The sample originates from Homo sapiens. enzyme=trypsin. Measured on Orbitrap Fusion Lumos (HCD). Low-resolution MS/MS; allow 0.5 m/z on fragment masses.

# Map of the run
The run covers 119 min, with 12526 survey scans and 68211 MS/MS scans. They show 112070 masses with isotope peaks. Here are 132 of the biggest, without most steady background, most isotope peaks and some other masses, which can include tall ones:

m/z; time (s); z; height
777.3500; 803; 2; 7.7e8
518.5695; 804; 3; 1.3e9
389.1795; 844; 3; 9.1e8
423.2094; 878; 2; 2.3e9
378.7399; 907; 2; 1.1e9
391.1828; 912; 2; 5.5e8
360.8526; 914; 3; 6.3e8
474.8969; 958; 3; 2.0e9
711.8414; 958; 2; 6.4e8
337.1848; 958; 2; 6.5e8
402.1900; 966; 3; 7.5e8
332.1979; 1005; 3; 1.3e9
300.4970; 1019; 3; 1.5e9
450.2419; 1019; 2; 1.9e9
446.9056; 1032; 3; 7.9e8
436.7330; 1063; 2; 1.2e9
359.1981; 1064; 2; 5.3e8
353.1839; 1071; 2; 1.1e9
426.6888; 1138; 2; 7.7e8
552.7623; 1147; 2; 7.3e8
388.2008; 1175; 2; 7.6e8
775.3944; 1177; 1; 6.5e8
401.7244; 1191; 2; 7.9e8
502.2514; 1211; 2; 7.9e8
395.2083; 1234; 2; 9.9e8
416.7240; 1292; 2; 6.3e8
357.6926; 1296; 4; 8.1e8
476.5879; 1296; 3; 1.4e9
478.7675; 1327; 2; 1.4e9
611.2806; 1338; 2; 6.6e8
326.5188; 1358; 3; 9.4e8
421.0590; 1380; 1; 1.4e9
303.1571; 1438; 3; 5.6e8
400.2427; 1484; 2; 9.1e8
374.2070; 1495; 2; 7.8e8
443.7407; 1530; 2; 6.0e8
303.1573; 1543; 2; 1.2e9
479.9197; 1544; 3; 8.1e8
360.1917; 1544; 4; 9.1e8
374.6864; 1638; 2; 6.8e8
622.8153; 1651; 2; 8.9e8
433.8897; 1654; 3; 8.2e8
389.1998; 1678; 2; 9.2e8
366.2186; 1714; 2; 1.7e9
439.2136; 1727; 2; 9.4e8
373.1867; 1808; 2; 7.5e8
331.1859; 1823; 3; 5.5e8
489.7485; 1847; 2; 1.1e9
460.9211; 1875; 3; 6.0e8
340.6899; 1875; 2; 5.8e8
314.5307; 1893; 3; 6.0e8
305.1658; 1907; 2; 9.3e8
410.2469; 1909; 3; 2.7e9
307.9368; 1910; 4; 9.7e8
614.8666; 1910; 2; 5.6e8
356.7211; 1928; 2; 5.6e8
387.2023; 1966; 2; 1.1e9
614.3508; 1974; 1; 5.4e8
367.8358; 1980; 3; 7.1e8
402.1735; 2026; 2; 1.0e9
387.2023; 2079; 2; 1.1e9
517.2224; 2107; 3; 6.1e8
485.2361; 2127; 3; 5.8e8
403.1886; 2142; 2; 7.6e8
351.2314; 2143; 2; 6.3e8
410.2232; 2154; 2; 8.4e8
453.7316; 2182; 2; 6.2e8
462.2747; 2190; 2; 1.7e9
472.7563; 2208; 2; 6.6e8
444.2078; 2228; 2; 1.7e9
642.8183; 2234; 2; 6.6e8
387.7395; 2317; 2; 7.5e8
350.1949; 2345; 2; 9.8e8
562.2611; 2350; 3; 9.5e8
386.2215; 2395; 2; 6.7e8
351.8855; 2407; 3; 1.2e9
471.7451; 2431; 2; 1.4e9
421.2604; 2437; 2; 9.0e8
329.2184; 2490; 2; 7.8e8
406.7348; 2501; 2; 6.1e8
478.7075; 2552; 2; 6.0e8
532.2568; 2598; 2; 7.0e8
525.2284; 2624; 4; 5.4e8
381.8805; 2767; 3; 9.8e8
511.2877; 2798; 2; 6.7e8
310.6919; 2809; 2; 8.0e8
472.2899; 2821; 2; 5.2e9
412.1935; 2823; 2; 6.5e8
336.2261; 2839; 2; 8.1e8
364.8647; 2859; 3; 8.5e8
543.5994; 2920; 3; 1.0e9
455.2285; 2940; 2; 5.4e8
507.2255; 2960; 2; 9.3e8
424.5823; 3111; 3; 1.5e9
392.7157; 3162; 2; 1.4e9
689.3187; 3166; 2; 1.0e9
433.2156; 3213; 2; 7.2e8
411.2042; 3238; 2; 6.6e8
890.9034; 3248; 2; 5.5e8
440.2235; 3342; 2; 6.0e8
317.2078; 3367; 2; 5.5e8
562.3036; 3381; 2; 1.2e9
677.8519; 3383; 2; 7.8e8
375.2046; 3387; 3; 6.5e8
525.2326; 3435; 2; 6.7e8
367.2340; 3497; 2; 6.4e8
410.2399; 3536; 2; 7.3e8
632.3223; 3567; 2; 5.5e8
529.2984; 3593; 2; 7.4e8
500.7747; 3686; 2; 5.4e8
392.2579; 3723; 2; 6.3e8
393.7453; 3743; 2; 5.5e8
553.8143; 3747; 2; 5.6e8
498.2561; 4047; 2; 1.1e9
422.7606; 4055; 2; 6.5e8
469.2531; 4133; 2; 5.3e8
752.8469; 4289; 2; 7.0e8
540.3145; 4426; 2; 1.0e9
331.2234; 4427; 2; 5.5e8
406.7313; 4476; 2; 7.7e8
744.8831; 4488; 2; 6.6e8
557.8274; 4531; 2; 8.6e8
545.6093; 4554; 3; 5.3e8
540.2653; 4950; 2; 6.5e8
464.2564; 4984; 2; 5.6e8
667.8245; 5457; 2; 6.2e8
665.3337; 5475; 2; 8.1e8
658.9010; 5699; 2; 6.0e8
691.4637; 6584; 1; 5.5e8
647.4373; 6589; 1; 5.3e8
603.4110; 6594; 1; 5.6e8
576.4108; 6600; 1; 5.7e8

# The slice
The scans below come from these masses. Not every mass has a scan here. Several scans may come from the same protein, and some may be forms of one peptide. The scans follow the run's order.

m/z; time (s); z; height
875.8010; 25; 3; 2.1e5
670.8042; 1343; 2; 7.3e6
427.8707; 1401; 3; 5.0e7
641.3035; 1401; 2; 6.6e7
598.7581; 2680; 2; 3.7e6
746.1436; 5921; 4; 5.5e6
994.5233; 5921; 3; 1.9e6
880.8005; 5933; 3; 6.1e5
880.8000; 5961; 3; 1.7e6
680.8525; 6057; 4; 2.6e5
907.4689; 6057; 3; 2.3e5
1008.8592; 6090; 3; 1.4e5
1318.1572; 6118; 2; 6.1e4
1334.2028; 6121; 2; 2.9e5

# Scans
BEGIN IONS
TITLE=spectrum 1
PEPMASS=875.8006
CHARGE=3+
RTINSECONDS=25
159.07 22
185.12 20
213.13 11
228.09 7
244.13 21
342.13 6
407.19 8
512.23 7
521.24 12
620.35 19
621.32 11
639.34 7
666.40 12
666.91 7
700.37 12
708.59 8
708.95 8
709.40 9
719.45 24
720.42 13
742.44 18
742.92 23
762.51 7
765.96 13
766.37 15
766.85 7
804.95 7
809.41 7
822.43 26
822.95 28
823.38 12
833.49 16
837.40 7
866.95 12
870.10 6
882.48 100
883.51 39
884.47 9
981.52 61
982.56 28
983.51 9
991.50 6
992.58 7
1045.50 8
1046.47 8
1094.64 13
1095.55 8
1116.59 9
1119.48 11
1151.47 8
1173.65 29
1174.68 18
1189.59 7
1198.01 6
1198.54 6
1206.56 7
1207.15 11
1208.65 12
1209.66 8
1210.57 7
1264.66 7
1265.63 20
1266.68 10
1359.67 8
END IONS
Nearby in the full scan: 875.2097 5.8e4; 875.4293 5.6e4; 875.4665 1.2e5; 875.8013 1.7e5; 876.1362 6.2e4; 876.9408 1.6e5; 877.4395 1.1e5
Putative peptide: LVEGILHAPDAGWGNLVYVVNYPK with an M+1 precursor
Confidence: 0.90
Assignments: 159.07: imm(W); 185.12: a2; 213.13: b2; 244.13: y2; 342.13: b3; 407.19: y3; 512.23: b5; 521.24: y4; 620.35: y5; 708.95: b14++; 719.45: y6; 720.42: y6 13C; 742.92: y20+++; 762.51: b7; 766.37: b15++; 804.95: y22+++; 822.43: b16++; 833.49: b8; 882.48: y7; 883.51: y7 13C; 981.52: y8; 982.56: y8 13C; 991.50: y18-H2O++; 1045.50: b10; 1094.64: y9; 1095.55: y9 13C; 1116.59: b11; 1173.65: b12; 1174.68: b12 13C; 1206.56: y22++; 1208.65: y10; 1209.66: y10 13C; 1265.63: y11; 1266.68: y11 13C; 1359.67: b13

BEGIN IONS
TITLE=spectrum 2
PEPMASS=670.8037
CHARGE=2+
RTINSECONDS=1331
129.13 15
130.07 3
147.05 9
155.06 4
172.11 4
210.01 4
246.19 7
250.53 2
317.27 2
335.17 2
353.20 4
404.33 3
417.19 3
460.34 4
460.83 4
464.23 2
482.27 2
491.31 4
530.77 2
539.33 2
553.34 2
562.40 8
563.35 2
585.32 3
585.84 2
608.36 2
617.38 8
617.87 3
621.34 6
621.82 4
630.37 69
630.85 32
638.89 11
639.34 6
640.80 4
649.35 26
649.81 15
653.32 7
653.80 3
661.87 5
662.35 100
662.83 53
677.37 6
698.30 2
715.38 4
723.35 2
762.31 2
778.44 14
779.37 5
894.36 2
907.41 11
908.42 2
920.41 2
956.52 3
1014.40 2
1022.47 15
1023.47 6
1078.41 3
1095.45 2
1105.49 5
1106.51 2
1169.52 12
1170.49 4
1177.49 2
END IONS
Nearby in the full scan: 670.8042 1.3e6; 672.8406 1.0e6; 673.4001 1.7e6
Putative peptide: (+43.01)-KM(+15.99)DETDASSAVK
Confidence: 0.85
Alternative assignments: something unlisted - 0.15
Assignments: 129.13: y1-H2O; 147.05: y1; 172.11: b1; 246.19: y2; 317.27: y3; 404.33: y4; 417.19: b3-NH3; 491.31: y5; 562.40: y6; 585.32: y11++; 661.87: p-H2O++; 677.37: y7; 762.31: b6-NH3; 778.44: y8; 907.41: y9; 908.42: y9 13C; 1022.47: y10; 1023.47: y10 13C; 1078.41: b10-NH3; 1095.45: b10; 1169.52: y11; 1170.49: y11 13C; 1177.49: b11-NH3

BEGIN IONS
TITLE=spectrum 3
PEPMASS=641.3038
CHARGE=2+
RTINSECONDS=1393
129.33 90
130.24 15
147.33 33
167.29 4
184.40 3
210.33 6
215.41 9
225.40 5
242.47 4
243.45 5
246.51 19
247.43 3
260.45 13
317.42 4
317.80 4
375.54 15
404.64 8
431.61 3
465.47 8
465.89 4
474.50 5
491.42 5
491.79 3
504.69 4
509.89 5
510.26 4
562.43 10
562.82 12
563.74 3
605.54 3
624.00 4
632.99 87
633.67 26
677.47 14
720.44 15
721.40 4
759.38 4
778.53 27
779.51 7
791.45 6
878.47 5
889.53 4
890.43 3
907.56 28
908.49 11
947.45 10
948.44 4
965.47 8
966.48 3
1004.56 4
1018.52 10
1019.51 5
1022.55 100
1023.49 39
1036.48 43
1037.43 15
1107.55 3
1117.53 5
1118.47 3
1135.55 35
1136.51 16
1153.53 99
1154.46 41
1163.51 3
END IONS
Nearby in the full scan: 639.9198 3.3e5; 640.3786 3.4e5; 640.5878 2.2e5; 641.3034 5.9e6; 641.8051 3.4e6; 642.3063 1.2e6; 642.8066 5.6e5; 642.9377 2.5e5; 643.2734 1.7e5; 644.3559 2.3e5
Relative to scan 2, this peptide measures about 59.00 Da lighter. Recurring here: that scan's y2, y3, y5, y6, y7, y8, y9 and y10. Shifted by that mass: that scan's b10 to 1036.48.
Putative peptide: KMDETDASSAVK
Confidence: 0.99
Assignments: 129.33: y1-H2O; 147.33: y1; 246.51: y2; 260.45: b2; 317.42: y3; 375.54: b3; 491.42: y5; 562.43: y6; 605.54: b5; 677.47: y7; 720.44: b6; 721.40: b6 13C; 778.53: y8; 779.51: y8 13C; 791.45: b7; 878.47: b8; 889.53: y9-H2O; 907.56: y9; 908.49: y9 13C; 947.45: b9-H2O; 965.47: b9; 966.48: b9 13C; 1004.56: y10-H2O; 1018.52: b10-H2O; 1022.55: y10; 1023.49: y10 13C; 1036.48: b10; 1037.43: b10 13C; 1117.53: b11-H2O; 1135.55: b11; 1136.51: b11 13C; 1153.53: y11; 1154.46: y11 13C

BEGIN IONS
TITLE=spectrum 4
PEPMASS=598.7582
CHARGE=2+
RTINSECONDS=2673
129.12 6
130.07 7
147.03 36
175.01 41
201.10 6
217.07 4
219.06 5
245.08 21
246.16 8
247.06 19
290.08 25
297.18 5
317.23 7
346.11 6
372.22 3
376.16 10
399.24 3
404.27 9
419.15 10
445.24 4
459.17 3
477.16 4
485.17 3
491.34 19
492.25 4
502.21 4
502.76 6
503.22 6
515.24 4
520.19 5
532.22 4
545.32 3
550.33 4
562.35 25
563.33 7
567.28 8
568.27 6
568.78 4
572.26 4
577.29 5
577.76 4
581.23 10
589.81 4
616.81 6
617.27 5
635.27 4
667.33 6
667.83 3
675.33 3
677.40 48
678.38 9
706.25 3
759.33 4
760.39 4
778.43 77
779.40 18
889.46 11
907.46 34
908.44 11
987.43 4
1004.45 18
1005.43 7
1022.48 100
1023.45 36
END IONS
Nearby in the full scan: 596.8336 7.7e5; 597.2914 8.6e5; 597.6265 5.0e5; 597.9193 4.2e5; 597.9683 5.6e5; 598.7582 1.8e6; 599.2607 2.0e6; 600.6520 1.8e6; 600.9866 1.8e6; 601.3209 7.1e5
Against scan 3, this peptide measures about 85.09 Da lighter. Recurring here: scan 3's y2, y3, y5, y6, y7, y8, y9 and y10. Shifted by that mass: scan 3's b2 to 175.01 (b1 here), b3 to 290.08 (b2 here), b5 to 520.19 (b4 here), b6 to 635.27 (b5 here), b7 to 706.25 (b6 here).
Putative peptide: (+43.01)-MDETDASSAVK
Confidence: 0.90
Assignments: 129.12: y1-H2O; 130.07: y1-NH3; 147.03: a1 or y1; 175.01: b1; 246.16: y2; 290.08: b2; 317.23: y3; 404.27: y4; 419.15: b3; 491.34: y5; 502.21: b4-H2O; 520.19: b4; 545.32: y6-NH3; 562.35: y6; 563.33: y6 13C; 589.81: p-H2O++; 617.27: b5-H2O; 635.27: b5; 677.40: y7; 678.38: y7 13C; 706.25: b6; 760.39: y8-H2O; 778.43: y8; 779.40: y8 13C; 889.46: y9-H2O; 907.46: y9; 908.44: y9 13C; 1004.45: y10-H2O; 1022.48: y10; 1023.45: y10 13C

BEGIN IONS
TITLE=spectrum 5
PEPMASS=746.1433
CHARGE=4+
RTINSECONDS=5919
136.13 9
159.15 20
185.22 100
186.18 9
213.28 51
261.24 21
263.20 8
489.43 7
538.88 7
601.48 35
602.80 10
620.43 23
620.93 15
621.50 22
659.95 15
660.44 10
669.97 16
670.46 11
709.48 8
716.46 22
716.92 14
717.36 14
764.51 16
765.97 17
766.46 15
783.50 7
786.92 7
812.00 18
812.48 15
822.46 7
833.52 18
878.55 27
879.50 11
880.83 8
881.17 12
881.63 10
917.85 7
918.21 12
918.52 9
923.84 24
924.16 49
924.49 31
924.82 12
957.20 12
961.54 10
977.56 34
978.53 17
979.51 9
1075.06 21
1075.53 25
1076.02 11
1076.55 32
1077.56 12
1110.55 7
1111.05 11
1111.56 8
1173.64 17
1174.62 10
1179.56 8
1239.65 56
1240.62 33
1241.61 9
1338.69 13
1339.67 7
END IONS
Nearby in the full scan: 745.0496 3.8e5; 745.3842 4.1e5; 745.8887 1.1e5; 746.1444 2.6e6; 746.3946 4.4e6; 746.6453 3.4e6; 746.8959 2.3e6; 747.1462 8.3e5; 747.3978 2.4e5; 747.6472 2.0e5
Putative peptide: LVEGILHAPDAGWGNLVYVVNYPKDNK
Confidence: 0.99
Assignments: 136.13: imm(Y); 159.15: imm(W); 185.22: a2; 213.28: b2; 261.24: y2; 489.43: y8++; 538.88: y9++; 601.48: y5; 620.43: y10++; 669.97: y11++; 764.51: y6; 765.97: b15++; 783.50: y13++; 812.00: y14++; 822.46: b16++; 833.52: b8; 878.55: y7; 879.50: y7 13C; 881.17: y24+++; 924.16: y25+++; 957.20: y26+++; 977.56: y8; 978.53: y8 13C; 1075.53: y19++; 1076.55: y9; 1077.56: y9 13C; 1111.05: y20++; 1173.64: b12; 1174.62: b12 13C; 1179.56: y21++; 1239.65: y10; 1240.62: y10 13C; 1338.69: y11; 1339.67: y11 13C

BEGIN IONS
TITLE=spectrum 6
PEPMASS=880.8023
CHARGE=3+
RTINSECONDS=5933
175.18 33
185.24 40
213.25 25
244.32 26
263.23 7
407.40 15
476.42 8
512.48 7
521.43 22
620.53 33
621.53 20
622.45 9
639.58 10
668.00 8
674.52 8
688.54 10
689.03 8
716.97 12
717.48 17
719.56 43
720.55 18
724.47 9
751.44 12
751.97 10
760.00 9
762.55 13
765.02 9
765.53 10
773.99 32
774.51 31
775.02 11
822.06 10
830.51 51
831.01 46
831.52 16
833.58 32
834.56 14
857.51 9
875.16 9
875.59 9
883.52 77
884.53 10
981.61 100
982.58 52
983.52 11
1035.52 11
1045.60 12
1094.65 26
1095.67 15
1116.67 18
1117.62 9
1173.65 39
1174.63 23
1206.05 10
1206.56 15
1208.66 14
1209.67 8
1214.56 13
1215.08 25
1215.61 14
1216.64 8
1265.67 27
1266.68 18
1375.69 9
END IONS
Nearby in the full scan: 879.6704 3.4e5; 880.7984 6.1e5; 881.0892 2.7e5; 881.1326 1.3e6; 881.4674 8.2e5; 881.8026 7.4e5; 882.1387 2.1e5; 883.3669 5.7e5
Against scan 5, this peptide measures about 341.16 Da lighter. The peaks in common include scan 5's b2, b8 and b12.
Putative peptide: LVEGILHAPDAGW(+15.99)GNLVYVVNYPK
Confidence: 0.90
Assignments: 185.24: a2; 213.25: b2; 244.32: y2; 407.40: y3; 512.48: b5; 521.43: y4; 620.53: y5; 688.54: b13++; 716.97: b14++; 719.56: y6; 720.55: y6 13C; 762.55: b7; 765.02: b15-H2O++; 773.99: b15++; 830.51: b16++; 833.58: b8; 834.56: b8 13C; 875.16: p-H2O+++; 981.61: y8; 982.58: y8 13C; 1045.60: b10; 1094.65: y9; 1095.67: y9 13C; 1116.67: b11; 1173.65: b12; 1174.63: b12 13C; 1208.66: y10; 1209.67: y10 13C; 1215.08: y22++; 1265.67: y11; 1266.68: y11 13C; 1375.69: b13

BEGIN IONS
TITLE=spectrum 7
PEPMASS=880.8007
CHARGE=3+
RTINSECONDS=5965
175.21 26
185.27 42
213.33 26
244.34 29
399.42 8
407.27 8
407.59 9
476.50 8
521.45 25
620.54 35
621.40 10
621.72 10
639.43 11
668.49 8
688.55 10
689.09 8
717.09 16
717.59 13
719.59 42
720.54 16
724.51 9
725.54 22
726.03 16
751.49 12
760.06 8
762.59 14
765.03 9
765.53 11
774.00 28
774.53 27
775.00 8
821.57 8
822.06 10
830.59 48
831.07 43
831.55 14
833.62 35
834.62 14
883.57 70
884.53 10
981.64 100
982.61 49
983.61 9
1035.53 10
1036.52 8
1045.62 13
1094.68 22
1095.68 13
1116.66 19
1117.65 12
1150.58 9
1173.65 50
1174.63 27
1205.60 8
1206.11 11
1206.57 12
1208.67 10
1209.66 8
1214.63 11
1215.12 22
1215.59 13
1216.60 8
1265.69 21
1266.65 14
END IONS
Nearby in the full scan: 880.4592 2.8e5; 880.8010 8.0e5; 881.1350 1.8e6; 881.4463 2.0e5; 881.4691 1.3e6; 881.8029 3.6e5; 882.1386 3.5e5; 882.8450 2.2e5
Same precursor as scan 6. Shared peaks include scan 6's y4, y5, y6, y8, y9, y10, y11 and y22++.
Putative peptide: LVEGILHAPDAGW(+15.99)GNLVYVVNYPK
Confidence: 0.75
Alternative assignments: something unlisted - 0.25
Assignments: 185.27: a2; 213.33: b2; 244.34: y2; 399.42: b4; 407.59: y3; 521.45: y4; 620.54: y5; 621.40: y5 13C; 688.55: b13++; 717.09: b14++; 719.59: y6; 720.54: y6 13C; 762.59: b7; 765.03: b15-H2O++; 774.00: b15++; 821.57: b16-H2O++; 830.59: b16++; 833.62: b8; 834.62: b8 13C; 981.64: y8; 982.61: y8 13C; 1045.62: b10; 1094.68: y9; 1095.68: y9 13C; 1116.66: b11; 1150.58: y21++; 1173.65: b12; 1174.63: b12 13C; 1208.67: y10; 1209.66: y10 13C; 1214.63: y22++; 1265.69: y11; 1266.65: y11 13C

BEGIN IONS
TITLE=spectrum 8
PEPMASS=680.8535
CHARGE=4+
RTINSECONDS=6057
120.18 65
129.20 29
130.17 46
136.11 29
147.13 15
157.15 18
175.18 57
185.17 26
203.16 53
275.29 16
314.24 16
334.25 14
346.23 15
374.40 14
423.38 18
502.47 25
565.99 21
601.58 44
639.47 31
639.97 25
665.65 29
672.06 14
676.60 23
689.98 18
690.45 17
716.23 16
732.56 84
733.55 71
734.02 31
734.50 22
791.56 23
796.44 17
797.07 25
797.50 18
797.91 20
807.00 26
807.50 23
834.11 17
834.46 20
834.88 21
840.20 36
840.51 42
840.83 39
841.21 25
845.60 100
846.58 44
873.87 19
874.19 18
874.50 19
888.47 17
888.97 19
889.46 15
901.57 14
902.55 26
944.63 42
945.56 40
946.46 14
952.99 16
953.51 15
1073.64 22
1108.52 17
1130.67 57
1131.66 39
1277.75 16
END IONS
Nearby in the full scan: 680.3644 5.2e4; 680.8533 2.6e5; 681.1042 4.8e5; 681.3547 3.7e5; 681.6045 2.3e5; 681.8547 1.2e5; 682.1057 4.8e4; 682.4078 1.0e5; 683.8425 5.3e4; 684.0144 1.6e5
Putative peptide: TTEQDLKEYFSTFGEVLMVQVKK
Confidence: 0.99
Assignments: 120.18: imm(F); 129.20: y1-H2O; 130.17: y1-NH3; 136.11: imm(Y); 147.13: y1; 175.18: a2; 185.17: b2-H2O; 203.16: b2; 275.29: y2; 314.24: b3-H2O; 374.40: y3; 423.38: y7++; 502.47: y4; 565.99: y10++; 601.58: y5; 639.47: y11++; 672.06: b11++; 676.60: p-H2O++++; 689.98: y12++; 716.23: y18+++; 732.56: y6; 797.50: y20+++; 807.00: y14++; 840.51: y21+++; 845.60: y7; 846.58: y7 13C; 873.87: y22+++; 888.47: y15++; 944.63: y8; 952.99: y16++; 1073.64: y9 or y18++; 1108.52: b9; 1130.67: y10; 1131.66: y10 13C; 1277.75: y11

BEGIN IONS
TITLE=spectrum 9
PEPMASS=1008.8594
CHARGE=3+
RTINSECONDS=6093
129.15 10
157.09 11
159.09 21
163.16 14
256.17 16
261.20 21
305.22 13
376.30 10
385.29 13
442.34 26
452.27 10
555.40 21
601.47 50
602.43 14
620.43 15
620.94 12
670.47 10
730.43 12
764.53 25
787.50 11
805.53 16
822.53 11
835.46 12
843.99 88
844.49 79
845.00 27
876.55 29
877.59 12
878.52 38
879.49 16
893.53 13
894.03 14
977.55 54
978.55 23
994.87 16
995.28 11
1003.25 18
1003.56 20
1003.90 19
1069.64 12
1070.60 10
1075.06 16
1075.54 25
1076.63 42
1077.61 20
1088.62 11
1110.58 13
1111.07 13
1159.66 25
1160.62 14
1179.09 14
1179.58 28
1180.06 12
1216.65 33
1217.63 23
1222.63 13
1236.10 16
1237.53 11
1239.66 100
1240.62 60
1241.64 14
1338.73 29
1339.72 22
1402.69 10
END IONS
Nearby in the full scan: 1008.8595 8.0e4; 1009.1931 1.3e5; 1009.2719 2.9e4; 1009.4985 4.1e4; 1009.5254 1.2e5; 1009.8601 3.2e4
Relative to scan 5, the neutral mass is about 43.01 Da heavier. Shared peaks include scan 5's y8, y9, y10, y10++, y11, y19++, y20++ and y21++. Moved by the same mass, divided by the ion's charge: that scan's b2 to 256.17, b8 to 876.55, b12 to 1216.65, b16++ to 843.99.
Putative peptide: (+43.01)-LVEGILHAPDAGWGNLVYVVNYPKDNK
Confidence: 0.70
Alternative assignments: something unlisted - 0.30
Assignments: 129.15: a1 or y1-H2O; 157.09: b1; 159.09: imm(W); 256.17: b2; 261.20: y2; 376.30: y3; 385.29: b3; 442.34: b4; 555.40: b5; 601.47: y5; 602.43: y5 13C; 620.43: y10++; 730.43: b14++; 764.53: y6; 787.50: b7-H2O or b15++; 805.53: b7; 843.99: b16++; 876.55: b8; 877.59: b8 13C; 878.52: y7; 879.49: y7 13C; 893.53: b17++; 977.55: y8; 978.55: y8 13C; 1003.25: p-H2O+++; 1075.54: y19++; 1076.63: y9; 1077.61: y9 13C; 1088.62: b10; 1110.58: y20++; 1159.66: b11; 1160.62: b11 13C; 1179.58: y21++; 1216.65: b12; 1217.63: b12 13C; 1222.63: y10-NH3; 1236.10: y22++; 1239.66: y10; 1240.62: y10 13C; 1338.73: y11; 1339.72: y11 13C; 1402.69: b13

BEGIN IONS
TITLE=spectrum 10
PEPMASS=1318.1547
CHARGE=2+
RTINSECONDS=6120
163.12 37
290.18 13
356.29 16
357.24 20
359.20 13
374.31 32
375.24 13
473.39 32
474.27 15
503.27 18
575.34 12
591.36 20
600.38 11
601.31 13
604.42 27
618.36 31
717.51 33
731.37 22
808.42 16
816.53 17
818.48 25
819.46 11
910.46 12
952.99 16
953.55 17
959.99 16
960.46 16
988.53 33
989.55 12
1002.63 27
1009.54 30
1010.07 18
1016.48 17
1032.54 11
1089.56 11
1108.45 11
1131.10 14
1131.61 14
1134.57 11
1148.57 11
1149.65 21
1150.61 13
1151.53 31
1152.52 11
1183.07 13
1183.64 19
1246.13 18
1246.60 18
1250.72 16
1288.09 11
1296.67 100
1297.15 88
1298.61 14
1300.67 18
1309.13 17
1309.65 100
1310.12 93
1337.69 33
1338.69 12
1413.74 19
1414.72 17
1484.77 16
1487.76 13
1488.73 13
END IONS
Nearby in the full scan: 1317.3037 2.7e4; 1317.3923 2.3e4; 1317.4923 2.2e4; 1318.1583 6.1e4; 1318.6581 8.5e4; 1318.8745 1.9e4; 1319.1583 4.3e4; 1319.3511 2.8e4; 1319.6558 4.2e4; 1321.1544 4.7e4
Putative peptide: (+43.01)-TTEQDLKEYFSTFGEVLMVQVK
Confidence: 0.85
Alternative assignments: something unlisted - 0.15
Assignments: 356.29: y3-H2O; 357.24: b3-H2O or y3-NH3; 374.31: y3; 375.24: b3; 473.39: y4; 503.27: b4; 600.38: b5-H2O; 601.31: b5-NH3; 604.42: y5; 618.36: b5; 717.51: y6; 731.37: b6; 816.53: y7; 910.46: b15++; 952.99: y16++; 959.99: b16++; 988.53: b8; 989.55: b8 13C; 1002.63: y9; 1009.54: y17++; 1131.10: y19++; 1134.57: b9-NH3; 1149.65: y10; 1150.61: y10 13C; 1151.53: b9; 1152.52: b9 13C; 1246.13: y21++; 1250.72: y11; 1298.61: b10; 1309.13: p-H2O++; 1310.12: p-NH3++; 1337.69: y12; 1338.69: y12 13C; 1484.77: y13

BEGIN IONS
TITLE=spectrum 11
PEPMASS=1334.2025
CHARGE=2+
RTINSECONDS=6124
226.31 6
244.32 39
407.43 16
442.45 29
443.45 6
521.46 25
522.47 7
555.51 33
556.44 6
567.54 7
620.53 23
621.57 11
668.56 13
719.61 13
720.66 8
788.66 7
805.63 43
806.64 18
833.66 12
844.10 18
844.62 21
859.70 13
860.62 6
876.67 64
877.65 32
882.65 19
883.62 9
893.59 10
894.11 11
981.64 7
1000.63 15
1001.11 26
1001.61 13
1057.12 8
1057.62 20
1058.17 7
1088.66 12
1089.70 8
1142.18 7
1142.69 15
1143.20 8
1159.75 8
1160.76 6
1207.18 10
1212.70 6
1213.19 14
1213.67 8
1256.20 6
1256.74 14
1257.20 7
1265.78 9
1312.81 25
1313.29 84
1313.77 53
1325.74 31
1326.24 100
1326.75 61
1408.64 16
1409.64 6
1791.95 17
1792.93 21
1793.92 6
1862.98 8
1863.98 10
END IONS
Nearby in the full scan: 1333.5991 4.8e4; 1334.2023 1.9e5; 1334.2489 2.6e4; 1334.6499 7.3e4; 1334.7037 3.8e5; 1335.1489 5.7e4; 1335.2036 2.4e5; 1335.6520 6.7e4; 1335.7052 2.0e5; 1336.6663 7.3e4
Against scan 6, this peptide measures about 27.01 Da heavier. The peaks in common include that scan's y2, y3, y4, y5, y6, y8 and y11. Moved by the same mass, divided by the ion's charge: that scan's b16++ to 844.10.
Putative peptide: (+43.01)-LVEGILHAPDAGWGNLVYVVNYPK
Confidence: 0.80
Alternative assignments: something unlisted - 0.20
Assignments: 226.31: y2-H2O; 244.32: y2; 407.43: y3; 442.45: b4; 443.45: b4 13C; 521.46: y4; 522.47: y4 13C; 555.51: b5; 556.44: b5 13C; 620.53: y5; 621.57: y5 13C; 668.56: b6; 719.61: y6; 720.66: y6 13C; 788.66: b7-NH3; 805.63: b7; 806.64: b7 13C; 844.10: b16++; 876.67: b8; 877.65: b8 13C; 882.65: y7; 883.62: y7 13C; 893.59: b17++; 981.64: y8; 1000.63: y18++; 1057.12: y19++; 1088.66: b10; 1089.70: b10 13C; 1142.18: y21++; 1159.75: b11; 1160.76: b11 13C; 1212.70: b22++; 1256.20: y23++; 1265.78: y11; 1791.95: y16; 1792.93: y16 13C; 1862.98: y17; 1863.98: y17 13C

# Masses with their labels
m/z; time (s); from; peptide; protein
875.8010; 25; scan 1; LVEGILHAPDAGWGNLVYVVNYPK with an M+1 precursor; TARDBP
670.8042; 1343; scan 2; (+43.01)-KM(+15.99)DETDASSAVK; TARDBP
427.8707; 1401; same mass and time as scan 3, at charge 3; KMDETDASSAVK; TARDBP
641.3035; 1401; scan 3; KMDETDASSAVK; TARDBP
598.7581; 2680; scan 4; (+43.01)-MDETDASSAVK; TARDBP
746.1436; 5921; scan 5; LVEGILHAPDAGWGNLVYVVNYPKDNK; TARDBP
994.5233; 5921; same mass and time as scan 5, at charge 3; LVEGILHAPDAGWGNLVYVVNYPKDNK; TARDBP
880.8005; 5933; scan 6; LVEGILHAPDAGW(+15.99)GNLVYVVNYPK; TARDBP
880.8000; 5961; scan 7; LVEGILHAPDAGW(+15.99)GNLVYVVNYPK (uncertain); TARDBP, if the peptide is right
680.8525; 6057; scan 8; TTEQDLKEYFSTFGEVLMVQVKK; TARDBP
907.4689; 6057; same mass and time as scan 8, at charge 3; TTEQDLKEYFSTFGEVLMVQVKK; TARDBP
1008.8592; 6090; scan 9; (+43.01)-LVEGILHAPDAGWGNLVYVVNYPKDNK (uncertain); TARDBP, if the peptide is right
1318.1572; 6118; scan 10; (+43.01)-TTEQDLKEYFSTFGEVLMVQVK; TARDBP
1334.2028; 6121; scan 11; (+43.01)-LVEGILHAPDAGWGNLVYVVNYPK (uncertain); TARDBP, if the peptide is right

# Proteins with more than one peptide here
- Scans 1, 2, 3, 4, 5, 6, 8 and 10: 6 peptides of TAR DNA-binding protein 43 (TARDBP, Q13148). These scans cover residues 56-82, 84-95 and 115-137 of its 414 residues. Scans 7, 9 and 11 may belong here too.